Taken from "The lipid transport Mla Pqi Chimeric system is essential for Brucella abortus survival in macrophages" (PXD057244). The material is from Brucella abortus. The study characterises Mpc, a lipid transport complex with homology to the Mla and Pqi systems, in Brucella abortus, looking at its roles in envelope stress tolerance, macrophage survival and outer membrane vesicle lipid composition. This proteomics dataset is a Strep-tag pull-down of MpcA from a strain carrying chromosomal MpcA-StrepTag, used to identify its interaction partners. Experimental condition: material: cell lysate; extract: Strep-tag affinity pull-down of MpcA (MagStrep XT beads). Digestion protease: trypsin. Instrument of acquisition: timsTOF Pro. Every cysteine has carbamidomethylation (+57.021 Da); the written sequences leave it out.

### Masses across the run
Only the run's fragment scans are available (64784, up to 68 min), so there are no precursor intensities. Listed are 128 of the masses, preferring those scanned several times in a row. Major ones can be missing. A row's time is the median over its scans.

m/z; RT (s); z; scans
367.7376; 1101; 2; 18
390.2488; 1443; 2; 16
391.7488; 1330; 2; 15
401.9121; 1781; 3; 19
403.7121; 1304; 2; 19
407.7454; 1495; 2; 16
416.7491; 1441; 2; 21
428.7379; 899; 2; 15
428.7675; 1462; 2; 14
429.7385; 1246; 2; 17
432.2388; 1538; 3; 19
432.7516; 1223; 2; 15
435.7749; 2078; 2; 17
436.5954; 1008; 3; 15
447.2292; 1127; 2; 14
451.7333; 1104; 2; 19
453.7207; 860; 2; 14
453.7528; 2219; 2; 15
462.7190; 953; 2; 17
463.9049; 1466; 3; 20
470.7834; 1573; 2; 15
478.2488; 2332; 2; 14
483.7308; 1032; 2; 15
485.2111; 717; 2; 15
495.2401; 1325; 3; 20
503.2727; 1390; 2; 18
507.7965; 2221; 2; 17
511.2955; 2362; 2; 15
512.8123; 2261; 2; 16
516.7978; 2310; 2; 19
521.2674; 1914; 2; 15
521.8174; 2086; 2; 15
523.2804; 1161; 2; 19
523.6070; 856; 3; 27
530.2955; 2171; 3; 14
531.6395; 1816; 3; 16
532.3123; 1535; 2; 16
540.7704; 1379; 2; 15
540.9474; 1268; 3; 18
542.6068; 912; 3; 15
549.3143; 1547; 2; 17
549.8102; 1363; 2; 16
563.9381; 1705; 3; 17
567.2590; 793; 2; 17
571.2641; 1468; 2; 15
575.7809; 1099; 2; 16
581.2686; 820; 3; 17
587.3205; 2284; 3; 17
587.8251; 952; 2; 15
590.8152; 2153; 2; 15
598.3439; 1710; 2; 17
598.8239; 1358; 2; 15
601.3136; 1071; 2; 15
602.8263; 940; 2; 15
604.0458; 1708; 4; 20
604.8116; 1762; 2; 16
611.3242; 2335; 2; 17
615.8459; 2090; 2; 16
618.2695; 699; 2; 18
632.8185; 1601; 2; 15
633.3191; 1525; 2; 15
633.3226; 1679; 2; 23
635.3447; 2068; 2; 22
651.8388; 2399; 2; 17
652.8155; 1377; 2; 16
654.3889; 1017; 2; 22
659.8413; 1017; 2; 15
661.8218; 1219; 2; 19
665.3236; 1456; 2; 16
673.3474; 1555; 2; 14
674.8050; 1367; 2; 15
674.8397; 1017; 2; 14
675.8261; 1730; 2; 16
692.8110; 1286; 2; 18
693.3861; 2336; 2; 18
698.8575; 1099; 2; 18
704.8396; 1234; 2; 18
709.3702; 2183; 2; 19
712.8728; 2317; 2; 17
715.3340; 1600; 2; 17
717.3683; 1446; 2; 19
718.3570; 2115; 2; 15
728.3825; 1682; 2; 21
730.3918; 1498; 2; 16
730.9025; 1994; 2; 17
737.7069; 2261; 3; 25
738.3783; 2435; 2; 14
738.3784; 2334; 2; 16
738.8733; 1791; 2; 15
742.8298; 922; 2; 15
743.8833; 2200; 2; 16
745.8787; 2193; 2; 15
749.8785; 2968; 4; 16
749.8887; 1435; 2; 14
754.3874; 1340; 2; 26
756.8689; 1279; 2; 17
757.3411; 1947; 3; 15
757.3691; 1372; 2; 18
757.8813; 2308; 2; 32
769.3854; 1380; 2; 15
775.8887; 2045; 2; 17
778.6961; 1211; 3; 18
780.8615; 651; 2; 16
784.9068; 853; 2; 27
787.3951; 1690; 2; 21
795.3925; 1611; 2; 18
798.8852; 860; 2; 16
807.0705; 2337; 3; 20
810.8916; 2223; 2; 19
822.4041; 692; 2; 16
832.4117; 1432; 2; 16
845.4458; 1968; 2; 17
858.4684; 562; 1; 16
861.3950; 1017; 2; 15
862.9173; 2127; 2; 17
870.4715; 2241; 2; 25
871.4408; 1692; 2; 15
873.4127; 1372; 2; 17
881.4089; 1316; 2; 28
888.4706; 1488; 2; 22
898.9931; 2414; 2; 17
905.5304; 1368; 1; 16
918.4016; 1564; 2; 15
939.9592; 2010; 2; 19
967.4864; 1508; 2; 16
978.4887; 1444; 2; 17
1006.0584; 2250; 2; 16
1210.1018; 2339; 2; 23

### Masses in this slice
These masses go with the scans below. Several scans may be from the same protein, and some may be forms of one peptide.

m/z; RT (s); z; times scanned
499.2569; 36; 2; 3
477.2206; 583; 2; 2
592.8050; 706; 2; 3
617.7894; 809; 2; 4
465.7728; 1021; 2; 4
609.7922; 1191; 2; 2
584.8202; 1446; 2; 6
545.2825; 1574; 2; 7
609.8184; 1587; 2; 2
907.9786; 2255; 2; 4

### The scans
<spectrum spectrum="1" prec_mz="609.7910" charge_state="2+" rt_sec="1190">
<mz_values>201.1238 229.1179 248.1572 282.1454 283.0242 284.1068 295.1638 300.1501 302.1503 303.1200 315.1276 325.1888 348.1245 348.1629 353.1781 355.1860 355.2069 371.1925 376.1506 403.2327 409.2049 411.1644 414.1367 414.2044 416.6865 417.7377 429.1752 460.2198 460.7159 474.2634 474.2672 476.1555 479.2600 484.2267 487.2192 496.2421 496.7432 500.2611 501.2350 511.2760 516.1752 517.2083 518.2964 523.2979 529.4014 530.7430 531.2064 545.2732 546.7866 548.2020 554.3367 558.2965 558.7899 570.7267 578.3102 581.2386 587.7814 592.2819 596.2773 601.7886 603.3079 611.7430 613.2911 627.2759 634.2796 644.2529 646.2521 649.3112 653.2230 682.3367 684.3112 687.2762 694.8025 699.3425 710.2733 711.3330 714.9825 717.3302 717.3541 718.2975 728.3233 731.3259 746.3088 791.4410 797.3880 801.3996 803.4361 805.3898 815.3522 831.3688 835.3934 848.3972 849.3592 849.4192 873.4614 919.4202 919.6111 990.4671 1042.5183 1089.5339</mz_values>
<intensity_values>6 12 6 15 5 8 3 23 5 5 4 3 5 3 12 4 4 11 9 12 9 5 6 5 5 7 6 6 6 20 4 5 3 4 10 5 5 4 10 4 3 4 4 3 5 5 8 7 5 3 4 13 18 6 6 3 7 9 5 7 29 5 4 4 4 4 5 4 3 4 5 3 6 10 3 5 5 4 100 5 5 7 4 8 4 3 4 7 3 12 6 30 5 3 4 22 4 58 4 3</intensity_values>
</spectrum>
Labelled peaks:
474.27 y4
603.31 y5
717.35 y6
848.40 y7
919.42 y8
460.22 y8 2+
990.47 y9
1089.53 y10
545.27 y10 2+
229.12 b2
300.15 b3
371.19 b4
699.34 y6-H2O
831.37 y7-NH3
487.22 y9-NH3 2+
282.15 b3-H2O
353.18 b4-H2O
484.23 b5-H2O
201.12 a2
Candidates, best first:
1. EVAAMNEGIER	99%

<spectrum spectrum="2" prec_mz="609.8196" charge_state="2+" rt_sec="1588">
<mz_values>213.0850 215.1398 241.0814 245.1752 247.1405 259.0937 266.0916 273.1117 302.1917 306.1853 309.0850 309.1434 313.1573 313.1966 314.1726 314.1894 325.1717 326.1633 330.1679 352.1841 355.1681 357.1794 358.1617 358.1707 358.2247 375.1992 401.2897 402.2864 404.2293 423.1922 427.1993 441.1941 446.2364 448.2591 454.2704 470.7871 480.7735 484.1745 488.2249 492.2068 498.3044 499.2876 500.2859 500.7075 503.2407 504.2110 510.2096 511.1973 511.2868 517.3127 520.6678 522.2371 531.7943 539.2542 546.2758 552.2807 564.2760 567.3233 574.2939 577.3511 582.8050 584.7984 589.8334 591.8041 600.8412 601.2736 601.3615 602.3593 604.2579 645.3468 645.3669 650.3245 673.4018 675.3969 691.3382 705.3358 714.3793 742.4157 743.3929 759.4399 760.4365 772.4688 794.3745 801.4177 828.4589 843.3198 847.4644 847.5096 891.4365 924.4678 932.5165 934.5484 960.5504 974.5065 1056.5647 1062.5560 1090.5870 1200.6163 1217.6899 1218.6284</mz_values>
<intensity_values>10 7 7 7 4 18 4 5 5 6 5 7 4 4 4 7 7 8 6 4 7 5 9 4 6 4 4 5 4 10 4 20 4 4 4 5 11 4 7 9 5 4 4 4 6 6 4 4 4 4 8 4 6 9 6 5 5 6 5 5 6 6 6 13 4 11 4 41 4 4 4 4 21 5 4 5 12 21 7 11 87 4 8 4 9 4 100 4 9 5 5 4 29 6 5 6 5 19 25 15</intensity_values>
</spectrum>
Labelled peaks:
401.29 y3
602.36 y5
673.40 y6
760.44 y7
847.46 y8
960.55 y9
480.77 y9 2+
259.09 b2
498.30 y4-NH3
742.42 y7-H2O
241.08 b2-H2O
441.19 b4-H2O
330.17 internal ELS
Candidates, best first:
1. EELSSASNIIR	99%

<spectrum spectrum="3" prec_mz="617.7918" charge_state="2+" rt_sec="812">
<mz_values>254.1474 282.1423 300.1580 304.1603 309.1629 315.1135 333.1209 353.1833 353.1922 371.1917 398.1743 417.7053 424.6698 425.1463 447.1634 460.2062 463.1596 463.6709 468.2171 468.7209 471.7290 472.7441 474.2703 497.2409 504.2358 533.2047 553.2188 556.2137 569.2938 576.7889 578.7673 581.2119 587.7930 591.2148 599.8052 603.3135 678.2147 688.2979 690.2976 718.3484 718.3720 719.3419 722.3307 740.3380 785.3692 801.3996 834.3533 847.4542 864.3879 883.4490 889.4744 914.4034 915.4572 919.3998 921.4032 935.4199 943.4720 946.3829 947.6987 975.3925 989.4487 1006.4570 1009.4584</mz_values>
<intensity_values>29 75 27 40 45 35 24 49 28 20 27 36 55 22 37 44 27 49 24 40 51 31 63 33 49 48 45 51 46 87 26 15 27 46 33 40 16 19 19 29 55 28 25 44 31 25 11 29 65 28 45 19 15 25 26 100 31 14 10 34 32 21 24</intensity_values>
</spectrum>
Relative to scan 1, the neutral mass is about 16.00 Da heavier. Shared peaks include that scan's b3, b4, y4 and y5. Moved by the same mass, divided by the ion's charge: scan 1's y7 to 864.39, y8 to 935.42, y8 2+ to 468.22, y9 to 1006.46.
Labelled peaks:
304.16 y2
474.27 y4
603.31 y5
864.39 y7
935.42 y8
468.22 y8 2+
1006.46 y9
300.16 b3
371.19 b4
989.45 y9-NH3
282.14 b3-H2O
353.18 b4-H2O
914.40 b9-NH3
333.12 internal AM[Oxidation]N
Candidates, best first:
1. EVAAM[Oxidation]NEGIER	99%

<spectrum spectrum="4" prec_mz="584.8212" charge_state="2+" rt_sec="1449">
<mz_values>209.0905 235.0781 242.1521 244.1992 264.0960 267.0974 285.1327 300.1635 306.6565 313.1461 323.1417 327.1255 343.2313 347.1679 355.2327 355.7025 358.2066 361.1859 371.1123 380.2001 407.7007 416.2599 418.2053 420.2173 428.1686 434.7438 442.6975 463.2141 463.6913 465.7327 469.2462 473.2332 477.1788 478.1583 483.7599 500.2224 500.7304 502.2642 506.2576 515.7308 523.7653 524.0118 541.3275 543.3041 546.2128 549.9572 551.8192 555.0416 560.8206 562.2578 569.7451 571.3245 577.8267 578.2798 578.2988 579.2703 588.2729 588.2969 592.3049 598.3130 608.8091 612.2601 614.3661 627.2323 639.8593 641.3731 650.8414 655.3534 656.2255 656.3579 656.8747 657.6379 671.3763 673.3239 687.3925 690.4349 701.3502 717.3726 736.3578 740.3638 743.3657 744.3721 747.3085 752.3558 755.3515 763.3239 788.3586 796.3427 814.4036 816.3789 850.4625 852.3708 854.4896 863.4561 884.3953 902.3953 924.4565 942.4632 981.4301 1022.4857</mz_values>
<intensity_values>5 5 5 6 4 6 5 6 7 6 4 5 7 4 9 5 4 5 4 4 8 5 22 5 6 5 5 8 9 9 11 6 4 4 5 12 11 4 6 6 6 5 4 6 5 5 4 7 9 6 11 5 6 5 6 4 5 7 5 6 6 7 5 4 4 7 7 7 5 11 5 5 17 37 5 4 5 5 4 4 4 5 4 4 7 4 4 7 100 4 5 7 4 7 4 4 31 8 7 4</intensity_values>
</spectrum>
Labelled peaks:
347.17 y3
418.21 y4
814.40 y8
407.70 y8 2+
942.46 y9
355.23 b3
924.46 y9-H2O
463.21 y9-NH3 2+
Candidates, best first:
1. LLQPEAVAGDR	90%

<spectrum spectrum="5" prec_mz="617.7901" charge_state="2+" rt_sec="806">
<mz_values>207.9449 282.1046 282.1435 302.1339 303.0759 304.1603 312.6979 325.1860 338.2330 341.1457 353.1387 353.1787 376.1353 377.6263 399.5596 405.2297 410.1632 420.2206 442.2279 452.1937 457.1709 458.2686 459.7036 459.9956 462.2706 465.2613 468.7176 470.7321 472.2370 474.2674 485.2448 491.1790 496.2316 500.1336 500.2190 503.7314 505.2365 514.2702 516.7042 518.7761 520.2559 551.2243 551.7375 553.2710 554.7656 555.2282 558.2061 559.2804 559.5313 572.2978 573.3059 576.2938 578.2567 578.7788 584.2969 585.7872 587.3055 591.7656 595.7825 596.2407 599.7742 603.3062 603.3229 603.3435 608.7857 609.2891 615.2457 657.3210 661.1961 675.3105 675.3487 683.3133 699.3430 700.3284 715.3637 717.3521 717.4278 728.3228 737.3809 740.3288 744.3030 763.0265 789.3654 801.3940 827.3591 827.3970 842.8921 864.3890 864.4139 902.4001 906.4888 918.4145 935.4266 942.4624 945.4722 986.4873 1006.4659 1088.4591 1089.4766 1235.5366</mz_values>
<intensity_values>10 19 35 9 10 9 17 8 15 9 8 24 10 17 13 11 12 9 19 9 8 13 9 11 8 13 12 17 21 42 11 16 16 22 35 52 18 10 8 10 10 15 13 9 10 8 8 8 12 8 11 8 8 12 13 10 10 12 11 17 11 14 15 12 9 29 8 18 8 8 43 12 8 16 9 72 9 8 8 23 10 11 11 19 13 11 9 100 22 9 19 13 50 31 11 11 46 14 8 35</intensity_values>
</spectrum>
Same precursor as scan 3 and at about the same time. Shared peaks include that scan's y2, y4, y5, y7, y8 and y9.
Labelled peaks:
304.16 y2
474.27 y4
603.31 y5
717.35 y6
864.39 y7
935.43 y8
1006.47 y9
503.73 y9 2+
553.27 y10 2+
699.34 y6-H2O
700.33 y6-NH3
918.41 y8-NH3
459.70 y8-NH3 2+
942.46 y9-CH4SO
282.14 b3-H2O
353.18 b4-H2O
500.22 b5-H2O
615.25 b6-NH3
585.79 precursor-CH4SO 2+
608.79 precursor-H2O 2+
609.29 precursor-NH3 2+
Candidates, best first:
1. EVAAM[Oxidation]NEGIER	99%

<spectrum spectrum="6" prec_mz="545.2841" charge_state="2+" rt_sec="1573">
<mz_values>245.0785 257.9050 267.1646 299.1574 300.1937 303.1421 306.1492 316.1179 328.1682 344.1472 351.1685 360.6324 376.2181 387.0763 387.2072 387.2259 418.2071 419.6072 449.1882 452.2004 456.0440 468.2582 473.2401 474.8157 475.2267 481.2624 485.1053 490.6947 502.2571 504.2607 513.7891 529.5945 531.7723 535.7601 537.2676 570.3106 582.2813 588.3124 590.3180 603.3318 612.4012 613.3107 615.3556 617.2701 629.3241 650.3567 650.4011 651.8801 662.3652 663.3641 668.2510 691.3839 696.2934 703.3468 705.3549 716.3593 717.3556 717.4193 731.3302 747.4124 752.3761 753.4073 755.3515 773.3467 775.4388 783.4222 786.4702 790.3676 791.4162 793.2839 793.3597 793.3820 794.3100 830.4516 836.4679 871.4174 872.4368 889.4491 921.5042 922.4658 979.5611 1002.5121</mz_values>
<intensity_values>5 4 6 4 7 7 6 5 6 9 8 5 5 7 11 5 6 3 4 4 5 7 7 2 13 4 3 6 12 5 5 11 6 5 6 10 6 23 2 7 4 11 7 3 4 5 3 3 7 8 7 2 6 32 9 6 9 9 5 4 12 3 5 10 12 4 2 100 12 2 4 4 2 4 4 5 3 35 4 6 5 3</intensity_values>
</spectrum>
Labelled peaks:
418.21 y3
475.23 y4
588.31 y5
703.35 y6
790.37 y7
889.45 y8
1002.51 y9
300.19 b3
387.23 b4
502.26 b5
570.31 y5-H2O
773.35 y7-NH3
871.42 y8-H2O
Candidates, best first:
1. SLVSDLGNER	99%

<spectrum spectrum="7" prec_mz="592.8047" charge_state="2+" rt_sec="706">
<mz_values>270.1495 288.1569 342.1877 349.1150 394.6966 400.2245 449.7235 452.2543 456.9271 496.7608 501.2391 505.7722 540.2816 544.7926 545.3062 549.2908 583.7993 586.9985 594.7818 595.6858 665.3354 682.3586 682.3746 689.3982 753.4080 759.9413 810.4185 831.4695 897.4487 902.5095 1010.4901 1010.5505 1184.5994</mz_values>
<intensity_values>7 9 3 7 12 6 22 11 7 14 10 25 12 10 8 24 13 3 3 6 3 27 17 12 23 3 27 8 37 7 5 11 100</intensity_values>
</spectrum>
Labelled peaks:
545.31 y4
682.36 y5
753.41 y6
810.42 y7
897.45 y8
1010.55 y9
505.77 y9 2+
549.29 y10 2+
288.16 b3
1010.49 b10
665.34 y5-NH3
496.76 y9-H2O 2+
540.28 y10-H2O 2+
270.15 b3-H2O
583.80 precursor-H2O 2+
1184.60 precursor
Candidates, best first:
1. SSISGAHEQLR	99%

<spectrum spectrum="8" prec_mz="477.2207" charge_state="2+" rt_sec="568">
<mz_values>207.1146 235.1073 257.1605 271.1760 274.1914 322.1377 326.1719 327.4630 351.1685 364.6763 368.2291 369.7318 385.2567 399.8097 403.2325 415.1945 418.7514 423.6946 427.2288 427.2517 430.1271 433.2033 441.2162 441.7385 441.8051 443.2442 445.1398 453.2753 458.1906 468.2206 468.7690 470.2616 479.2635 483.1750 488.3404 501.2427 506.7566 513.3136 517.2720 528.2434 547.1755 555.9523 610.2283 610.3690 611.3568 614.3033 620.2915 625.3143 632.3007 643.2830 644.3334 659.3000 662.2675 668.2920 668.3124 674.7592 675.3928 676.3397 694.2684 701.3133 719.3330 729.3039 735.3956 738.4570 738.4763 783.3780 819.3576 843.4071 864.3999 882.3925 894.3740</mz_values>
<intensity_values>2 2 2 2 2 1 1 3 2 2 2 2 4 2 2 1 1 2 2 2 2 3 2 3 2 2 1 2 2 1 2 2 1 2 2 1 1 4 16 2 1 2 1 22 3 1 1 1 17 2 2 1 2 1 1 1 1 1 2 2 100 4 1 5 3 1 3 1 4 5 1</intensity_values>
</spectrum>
Labelled peaks:
274.19 y2
403.23 y3
517.27 y4
632.30 y5
719.33 y6
882.39 y7
235.11 b2
322.14 b3
257.16 y2-NH3
701.31 y6-H2O
351.17 y6-H2O 2+
207.11 a2
468.22 precursor-H2O 2+
458.19 internal DNEV
Candidates, best first:
1. AYSDNEVR	99%

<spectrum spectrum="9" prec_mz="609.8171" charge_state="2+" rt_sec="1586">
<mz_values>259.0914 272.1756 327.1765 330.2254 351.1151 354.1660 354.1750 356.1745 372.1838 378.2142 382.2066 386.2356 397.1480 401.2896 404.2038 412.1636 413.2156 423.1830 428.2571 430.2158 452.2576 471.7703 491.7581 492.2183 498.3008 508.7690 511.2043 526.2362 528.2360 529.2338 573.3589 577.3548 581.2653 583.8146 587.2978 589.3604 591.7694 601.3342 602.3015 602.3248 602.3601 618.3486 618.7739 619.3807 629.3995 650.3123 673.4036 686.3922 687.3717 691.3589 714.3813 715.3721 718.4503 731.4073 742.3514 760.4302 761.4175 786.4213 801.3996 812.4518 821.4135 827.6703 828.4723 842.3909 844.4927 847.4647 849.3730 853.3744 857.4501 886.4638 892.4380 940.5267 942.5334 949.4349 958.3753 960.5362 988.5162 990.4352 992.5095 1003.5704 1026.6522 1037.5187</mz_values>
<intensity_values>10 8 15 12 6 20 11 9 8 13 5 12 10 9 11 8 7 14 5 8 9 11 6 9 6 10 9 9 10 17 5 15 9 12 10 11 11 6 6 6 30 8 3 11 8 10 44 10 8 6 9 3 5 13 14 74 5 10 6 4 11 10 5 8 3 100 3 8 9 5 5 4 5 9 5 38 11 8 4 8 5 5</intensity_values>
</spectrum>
Same precursor as scan 2 and at about the same time. Shared peaks include that scan's b2, y3, y5, y6, y7, y8 and y9.
Labelled peaks:
401.29 y3
602.36 y5
673.40 y6
760.43 y7
847.46 y8
960.54 y9
259.09 b2
372.18 b3
498.30 y4-NH3
942.53 y9-H2O
471.77 y9-H2O 2+
354.17 b3-H2O
528.24 b5-H2O
Candidates, best first:
1. EELSSASNIIR	99%

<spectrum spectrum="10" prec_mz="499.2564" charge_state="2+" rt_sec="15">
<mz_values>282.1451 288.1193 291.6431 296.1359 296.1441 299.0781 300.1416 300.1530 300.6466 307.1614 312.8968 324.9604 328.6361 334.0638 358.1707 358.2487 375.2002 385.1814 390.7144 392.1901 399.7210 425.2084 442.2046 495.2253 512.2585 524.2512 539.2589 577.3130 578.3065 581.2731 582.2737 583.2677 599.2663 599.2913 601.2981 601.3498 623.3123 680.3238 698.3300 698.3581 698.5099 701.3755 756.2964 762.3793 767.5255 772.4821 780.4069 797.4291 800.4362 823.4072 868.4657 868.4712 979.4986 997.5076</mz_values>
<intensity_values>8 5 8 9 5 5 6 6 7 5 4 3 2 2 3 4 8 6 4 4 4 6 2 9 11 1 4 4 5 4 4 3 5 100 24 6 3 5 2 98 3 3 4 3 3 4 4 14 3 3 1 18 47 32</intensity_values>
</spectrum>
Labelled peaks:
375.20 y3
512.26 y4
599.29 y5
698.36 y6
797.43 y7
868.47 y8
300.15 b3
623.31 b6
358.17 y3-NH3
780.41 y7-NH3
282.15 b3-H2O
997.51 precursor
296.14 internal SHA
Candidates, best first:
1. EAVVSHAER	99%

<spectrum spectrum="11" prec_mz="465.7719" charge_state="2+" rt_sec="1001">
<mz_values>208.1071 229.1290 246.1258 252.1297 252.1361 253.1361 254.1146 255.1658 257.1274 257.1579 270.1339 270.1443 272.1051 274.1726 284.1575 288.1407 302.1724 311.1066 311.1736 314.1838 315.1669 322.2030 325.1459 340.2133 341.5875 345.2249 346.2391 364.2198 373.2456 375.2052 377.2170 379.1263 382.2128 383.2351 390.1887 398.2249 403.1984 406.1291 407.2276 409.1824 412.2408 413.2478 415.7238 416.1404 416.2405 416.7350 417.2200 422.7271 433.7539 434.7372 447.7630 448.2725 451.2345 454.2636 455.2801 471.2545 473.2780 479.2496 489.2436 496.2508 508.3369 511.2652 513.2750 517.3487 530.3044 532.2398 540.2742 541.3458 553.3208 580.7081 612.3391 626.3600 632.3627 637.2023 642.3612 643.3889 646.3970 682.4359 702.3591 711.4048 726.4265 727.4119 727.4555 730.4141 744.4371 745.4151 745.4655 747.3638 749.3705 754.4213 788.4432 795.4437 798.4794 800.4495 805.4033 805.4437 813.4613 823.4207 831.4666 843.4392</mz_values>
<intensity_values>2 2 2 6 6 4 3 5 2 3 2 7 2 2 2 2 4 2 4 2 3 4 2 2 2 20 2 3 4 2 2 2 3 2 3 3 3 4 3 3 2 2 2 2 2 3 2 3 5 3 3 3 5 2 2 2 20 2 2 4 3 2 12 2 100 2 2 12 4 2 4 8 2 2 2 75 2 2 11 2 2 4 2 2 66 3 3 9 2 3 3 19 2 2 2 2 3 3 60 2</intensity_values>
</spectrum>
Labelled peaks:
345.22 y3
473.28 y4
530.30 y5
643.39 y6
322.20 y6 2+
744.44 y7
831.47 y8
416.24 y8 2+
257.16 y2-NH3
513.28 y5-NH3
626.36 y6-NH3
726.43 y7-H2O
727.41 y7-NH3
813.46 y8-H2O
407.23 y8-H2O 2+
270.14 b3-H2O
383.24 b4-H2O
302.17 internal STL
Candidates, best first:
1. VSTLGQAVR	99%

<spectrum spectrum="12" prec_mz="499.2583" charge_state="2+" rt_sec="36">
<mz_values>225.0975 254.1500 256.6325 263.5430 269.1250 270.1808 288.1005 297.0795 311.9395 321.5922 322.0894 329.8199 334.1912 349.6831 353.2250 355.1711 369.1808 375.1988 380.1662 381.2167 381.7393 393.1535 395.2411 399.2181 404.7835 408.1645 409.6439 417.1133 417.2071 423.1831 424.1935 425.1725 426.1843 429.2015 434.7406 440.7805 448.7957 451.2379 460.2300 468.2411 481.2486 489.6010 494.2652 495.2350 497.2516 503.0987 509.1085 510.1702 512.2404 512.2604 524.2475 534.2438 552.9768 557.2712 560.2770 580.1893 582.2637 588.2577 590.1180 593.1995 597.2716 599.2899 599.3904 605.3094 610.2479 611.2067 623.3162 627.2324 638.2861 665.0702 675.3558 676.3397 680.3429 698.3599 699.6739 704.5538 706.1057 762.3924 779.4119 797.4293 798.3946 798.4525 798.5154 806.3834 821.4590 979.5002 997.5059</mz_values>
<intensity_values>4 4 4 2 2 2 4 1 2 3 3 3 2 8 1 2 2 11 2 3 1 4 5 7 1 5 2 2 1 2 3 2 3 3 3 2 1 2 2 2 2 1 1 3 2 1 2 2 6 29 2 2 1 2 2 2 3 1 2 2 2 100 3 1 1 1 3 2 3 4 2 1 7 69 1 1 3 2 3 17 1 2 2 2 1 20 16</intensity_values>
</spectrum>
Same precursor as scan 10 and at about the same time. The peaks in common include scan 10's b6, y3, y4, y5, y6 and y7.
Labelled peaks:
375.20 y3
512.26 y4
256.63 y4 2+
599.29 y5
698.36 y6
349.68 y6 2+
797.43 y7
434.74 y8 2+
623.32 b6
495.24 y4-NH3
582.26 y5-NH3
680.34 y6-H2O
779.41 y7-H2O
381.22 b4-H2O
468.24 b5-H2O
605.31 b6-H2O
676.34 b7-H2O
997.51 precursor
225.10 internal SH
270.18 internal AVV
Candidates, best first:
1. EAVVSHAER	99%

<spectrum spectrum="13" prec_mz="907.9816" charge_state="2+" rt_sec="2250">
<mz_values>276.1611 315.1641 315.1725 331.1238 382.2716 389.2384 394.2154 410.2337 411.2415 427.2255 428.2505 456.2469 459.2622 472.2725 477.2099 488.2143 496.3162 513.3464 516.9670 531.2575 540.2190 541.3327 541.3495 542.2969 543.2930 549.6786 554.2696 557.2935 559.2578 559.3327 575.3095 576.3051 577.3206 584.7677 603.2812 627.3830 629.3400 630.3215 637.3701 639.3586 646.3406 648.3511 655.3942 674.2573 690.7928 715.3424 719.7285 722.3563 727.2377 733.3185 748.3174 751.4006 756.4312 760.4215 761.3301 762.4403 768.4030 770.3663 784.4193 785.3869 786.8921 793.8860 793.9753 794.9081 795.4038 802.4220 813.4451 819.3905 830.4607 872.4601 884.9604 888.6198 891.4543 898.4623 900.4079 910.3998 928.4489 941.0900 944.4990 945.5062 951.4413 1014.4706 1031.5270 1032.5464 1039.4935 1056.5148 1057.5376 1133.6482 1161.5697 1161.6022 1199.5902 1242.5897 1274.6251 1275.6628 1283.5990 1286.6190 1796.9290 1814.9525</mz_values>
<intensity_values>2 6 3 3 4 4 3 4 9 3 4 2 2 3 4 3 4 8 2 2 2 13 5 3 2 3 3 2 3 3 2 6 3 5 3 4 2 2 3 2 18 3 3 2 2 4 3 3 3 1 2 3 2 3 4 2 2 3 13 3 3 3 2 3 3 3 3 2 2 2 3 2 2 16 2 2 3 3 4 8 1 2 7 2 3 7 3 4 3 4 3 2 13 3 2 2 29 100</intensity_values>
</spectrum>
Labelled peaks:
389.24 y3
575.31 y5
646.34 y6
830.46 y8
944.50 y10
1031.53 y11
1274.63 y13
428.25 b4
541.33 b5
784.42 b7
1056.51 b11
557.29 y5-H2O
813.45 y8-NH3
410.23 b4-H2O
637.37 b6-H2O
1039.49 b11-NH3
1814.95 precursor
315.16 internal ISN
331.12 internal NES
Candidates, best first:
1. LISNINESGGAIADAIEK	99%

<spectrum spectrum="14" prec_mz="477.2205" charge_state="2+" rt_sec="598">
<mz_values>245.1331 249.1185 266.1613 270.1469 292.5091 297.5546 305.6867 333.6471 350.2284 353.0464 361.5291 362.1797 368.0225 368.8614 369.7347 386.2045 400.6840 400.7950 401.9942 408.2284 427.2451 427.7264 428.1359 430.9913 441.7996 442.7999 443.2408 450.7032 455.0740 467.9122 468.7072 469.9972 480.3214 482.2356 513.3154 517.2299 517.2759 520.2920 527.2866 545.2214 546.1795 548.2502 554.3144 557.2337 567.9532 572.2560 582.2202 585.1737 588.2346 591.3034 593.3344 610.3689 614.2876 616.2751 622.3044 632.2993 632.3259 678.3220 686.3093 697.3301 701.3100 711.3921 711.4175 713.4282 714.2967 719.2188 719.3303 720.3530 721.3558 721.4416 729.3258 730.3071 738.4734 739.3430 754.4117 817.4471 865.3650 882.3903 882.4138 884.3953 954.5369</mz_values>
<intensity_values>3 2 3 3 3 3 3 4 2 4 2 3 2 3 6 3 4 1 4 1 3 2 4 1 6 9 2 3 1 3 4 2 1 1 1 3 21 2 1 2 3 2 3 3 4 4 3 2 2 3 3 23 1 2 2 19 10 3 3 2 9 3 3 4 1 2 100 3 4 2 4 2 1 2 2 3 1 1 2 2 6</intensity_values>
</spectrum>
The same precursor as scan 8 and at about the same time. Recurring here: scan 8's y4, y5, y6 and y7.
Labelled peaks:
517.28 y4
632.30 y5
719.33 y6
882.39 y7
386.20 y3-NH3
614.29 y5-H2O
701.31 y6-H2O
865.37 y7-NH3
468.71 precursor-NH3 2+
Candidates, best first:
1. AYSDNEVR	99%

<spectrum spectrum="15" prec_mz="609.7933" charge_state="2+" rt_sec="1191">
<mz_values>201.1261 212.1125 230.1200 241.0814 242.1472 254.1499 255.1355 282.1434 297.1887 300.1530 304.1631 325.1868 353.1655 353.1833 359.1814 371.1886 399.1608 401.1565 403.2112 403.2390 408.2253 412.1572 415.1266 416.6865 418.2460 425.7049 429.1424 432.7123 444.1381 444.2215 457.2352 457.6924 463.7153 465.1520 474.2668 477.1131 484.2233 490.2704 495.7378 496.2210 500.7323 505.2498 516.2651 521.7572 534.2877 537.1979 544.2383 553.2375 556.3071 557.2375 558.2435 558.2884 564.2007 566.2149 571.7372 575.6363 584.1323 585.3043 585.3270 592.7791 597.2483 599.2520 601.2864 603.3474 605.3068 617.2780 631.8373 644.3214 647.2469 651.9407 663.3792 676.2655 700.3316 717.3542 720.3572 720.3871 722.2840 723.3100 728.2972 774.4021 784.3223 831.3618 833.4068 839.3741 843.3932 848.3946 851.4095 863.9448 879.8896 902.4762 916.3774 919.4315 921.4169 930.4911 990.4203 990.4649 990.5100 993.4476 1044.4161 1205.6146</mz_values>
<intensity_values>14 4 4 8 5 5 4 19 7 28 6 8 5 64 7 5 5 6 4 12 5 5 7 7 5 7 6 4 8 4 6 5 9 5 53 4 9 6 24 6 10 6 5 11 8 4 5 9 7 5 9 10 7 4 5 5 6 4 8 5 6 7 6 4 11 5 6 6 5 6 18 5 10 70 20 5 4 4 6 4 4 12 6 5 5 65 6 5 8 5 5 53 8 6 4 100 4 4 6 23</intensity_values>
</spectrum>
The same precursor as scan 1 and at about the same time. The peaks in common include that scan's b3, b4, y4, y6, y7, y8 and y9.
Labelled peaks:
304.16 y2
474.27 y4
717.35 y6
359.18 y6 2+
848.39 y7
919.43 y8
990.46 y9
495.74 y9 2+
300.15 b3
371.19 b4
457.24 y4-NH3
585.30 y5-H2O
700.33 y6-NH3
831.36 y7-NH3
282.14 b3-H2O
353.18 b4-H2O
484.22 b5-H2O
599.25 b6-NH3
728.30 b7-NH3
784.32 b8-H2O
201.13 a2
601.29 precursor-NH3 2+
Candidates, best first:
1. EVAAMNEGIER	99%

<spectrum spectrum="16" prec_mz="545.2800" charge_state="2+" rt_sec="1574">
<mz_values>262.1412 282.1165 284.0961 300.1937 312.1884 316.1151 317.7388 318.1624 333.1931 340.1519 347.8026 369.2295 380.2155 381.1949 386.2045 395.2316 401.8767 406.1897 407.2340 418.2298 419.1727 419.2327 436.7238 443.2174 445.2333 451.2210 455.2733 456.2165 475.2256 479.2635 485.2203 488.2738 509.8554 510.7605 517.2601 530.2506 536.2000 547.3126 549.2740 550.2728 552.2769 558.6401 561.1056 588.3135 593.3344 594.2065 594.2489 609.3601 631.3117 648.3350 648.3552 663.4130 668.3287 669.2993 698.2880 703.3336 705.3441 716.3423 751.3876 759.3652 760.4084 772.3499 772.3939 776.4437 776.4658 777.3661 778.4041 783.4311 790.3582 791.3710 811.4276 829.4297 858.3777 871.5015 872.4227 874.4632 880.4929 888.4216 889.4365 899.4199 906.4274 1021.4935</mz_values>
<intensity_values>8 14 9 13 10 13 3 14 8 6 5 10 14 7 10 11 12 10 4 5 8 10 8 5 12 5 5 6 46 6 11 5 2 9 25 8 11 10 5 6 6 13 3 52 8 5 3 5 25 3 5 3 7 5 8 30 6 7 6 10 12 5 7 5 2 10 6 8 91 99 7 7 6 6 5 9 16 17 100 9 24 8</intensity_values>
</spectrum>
Same precursor as scan 6 and at about the same time. The peaks in common include that scan's b3, y4, y5, y6, y7 and y8.
Labelled peaks:
475.23 y4
588.31 y5
703.33 y6
790.36 y7
889.44 y8
300.19 b3
772.35 y7-H2O
872.42 y8-NH3
Candidates, best first:
1. SLVSDLGNER	99%

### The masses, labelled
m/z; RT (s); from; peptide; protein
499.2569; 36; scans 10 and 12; EAVVSHAER; Kinesin (Q57DA5)
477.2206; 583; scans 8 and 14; AYSDNEVR; Kinesin (Q57DA5)
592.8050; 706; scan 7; SSISGAHEQLR; Kinesin (Q57DA5)
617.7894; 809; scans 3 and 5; EVAAM[Oxidation]NEGIER; Kinesin (Q57DA5)
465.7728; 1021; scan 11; VSTLGQAVR; Kinesin (Q57DA5)
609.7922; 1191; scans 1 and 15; EVAAMNEGIER; Kinesin (Q57DA5)
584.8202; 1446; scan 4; LLQPEAVAGDR; Kinesin (Q57DA5)
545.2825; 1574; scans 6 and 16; SLVSDLGNER; Kinesin (Q57DA5)
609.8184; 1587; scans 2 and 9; EELSSASNIIR; Kinesin (Q57DA5)
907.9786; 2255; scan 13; LISNINESGGAIADAIEK; Kinesin (Q57DA5)

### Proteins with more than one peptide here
- Scans 1, 2, 3, 4, 5, 6, 7, 8, 9, 10, 11, 12, 13, 14, 15 and 16: 9 peptides of Kinesin (BruAb1_1029, Q57DA5). These scans cover residues 260-279, 281-291, 313-320, 323-341, 344-365 and 386-403 of its 1553 residues.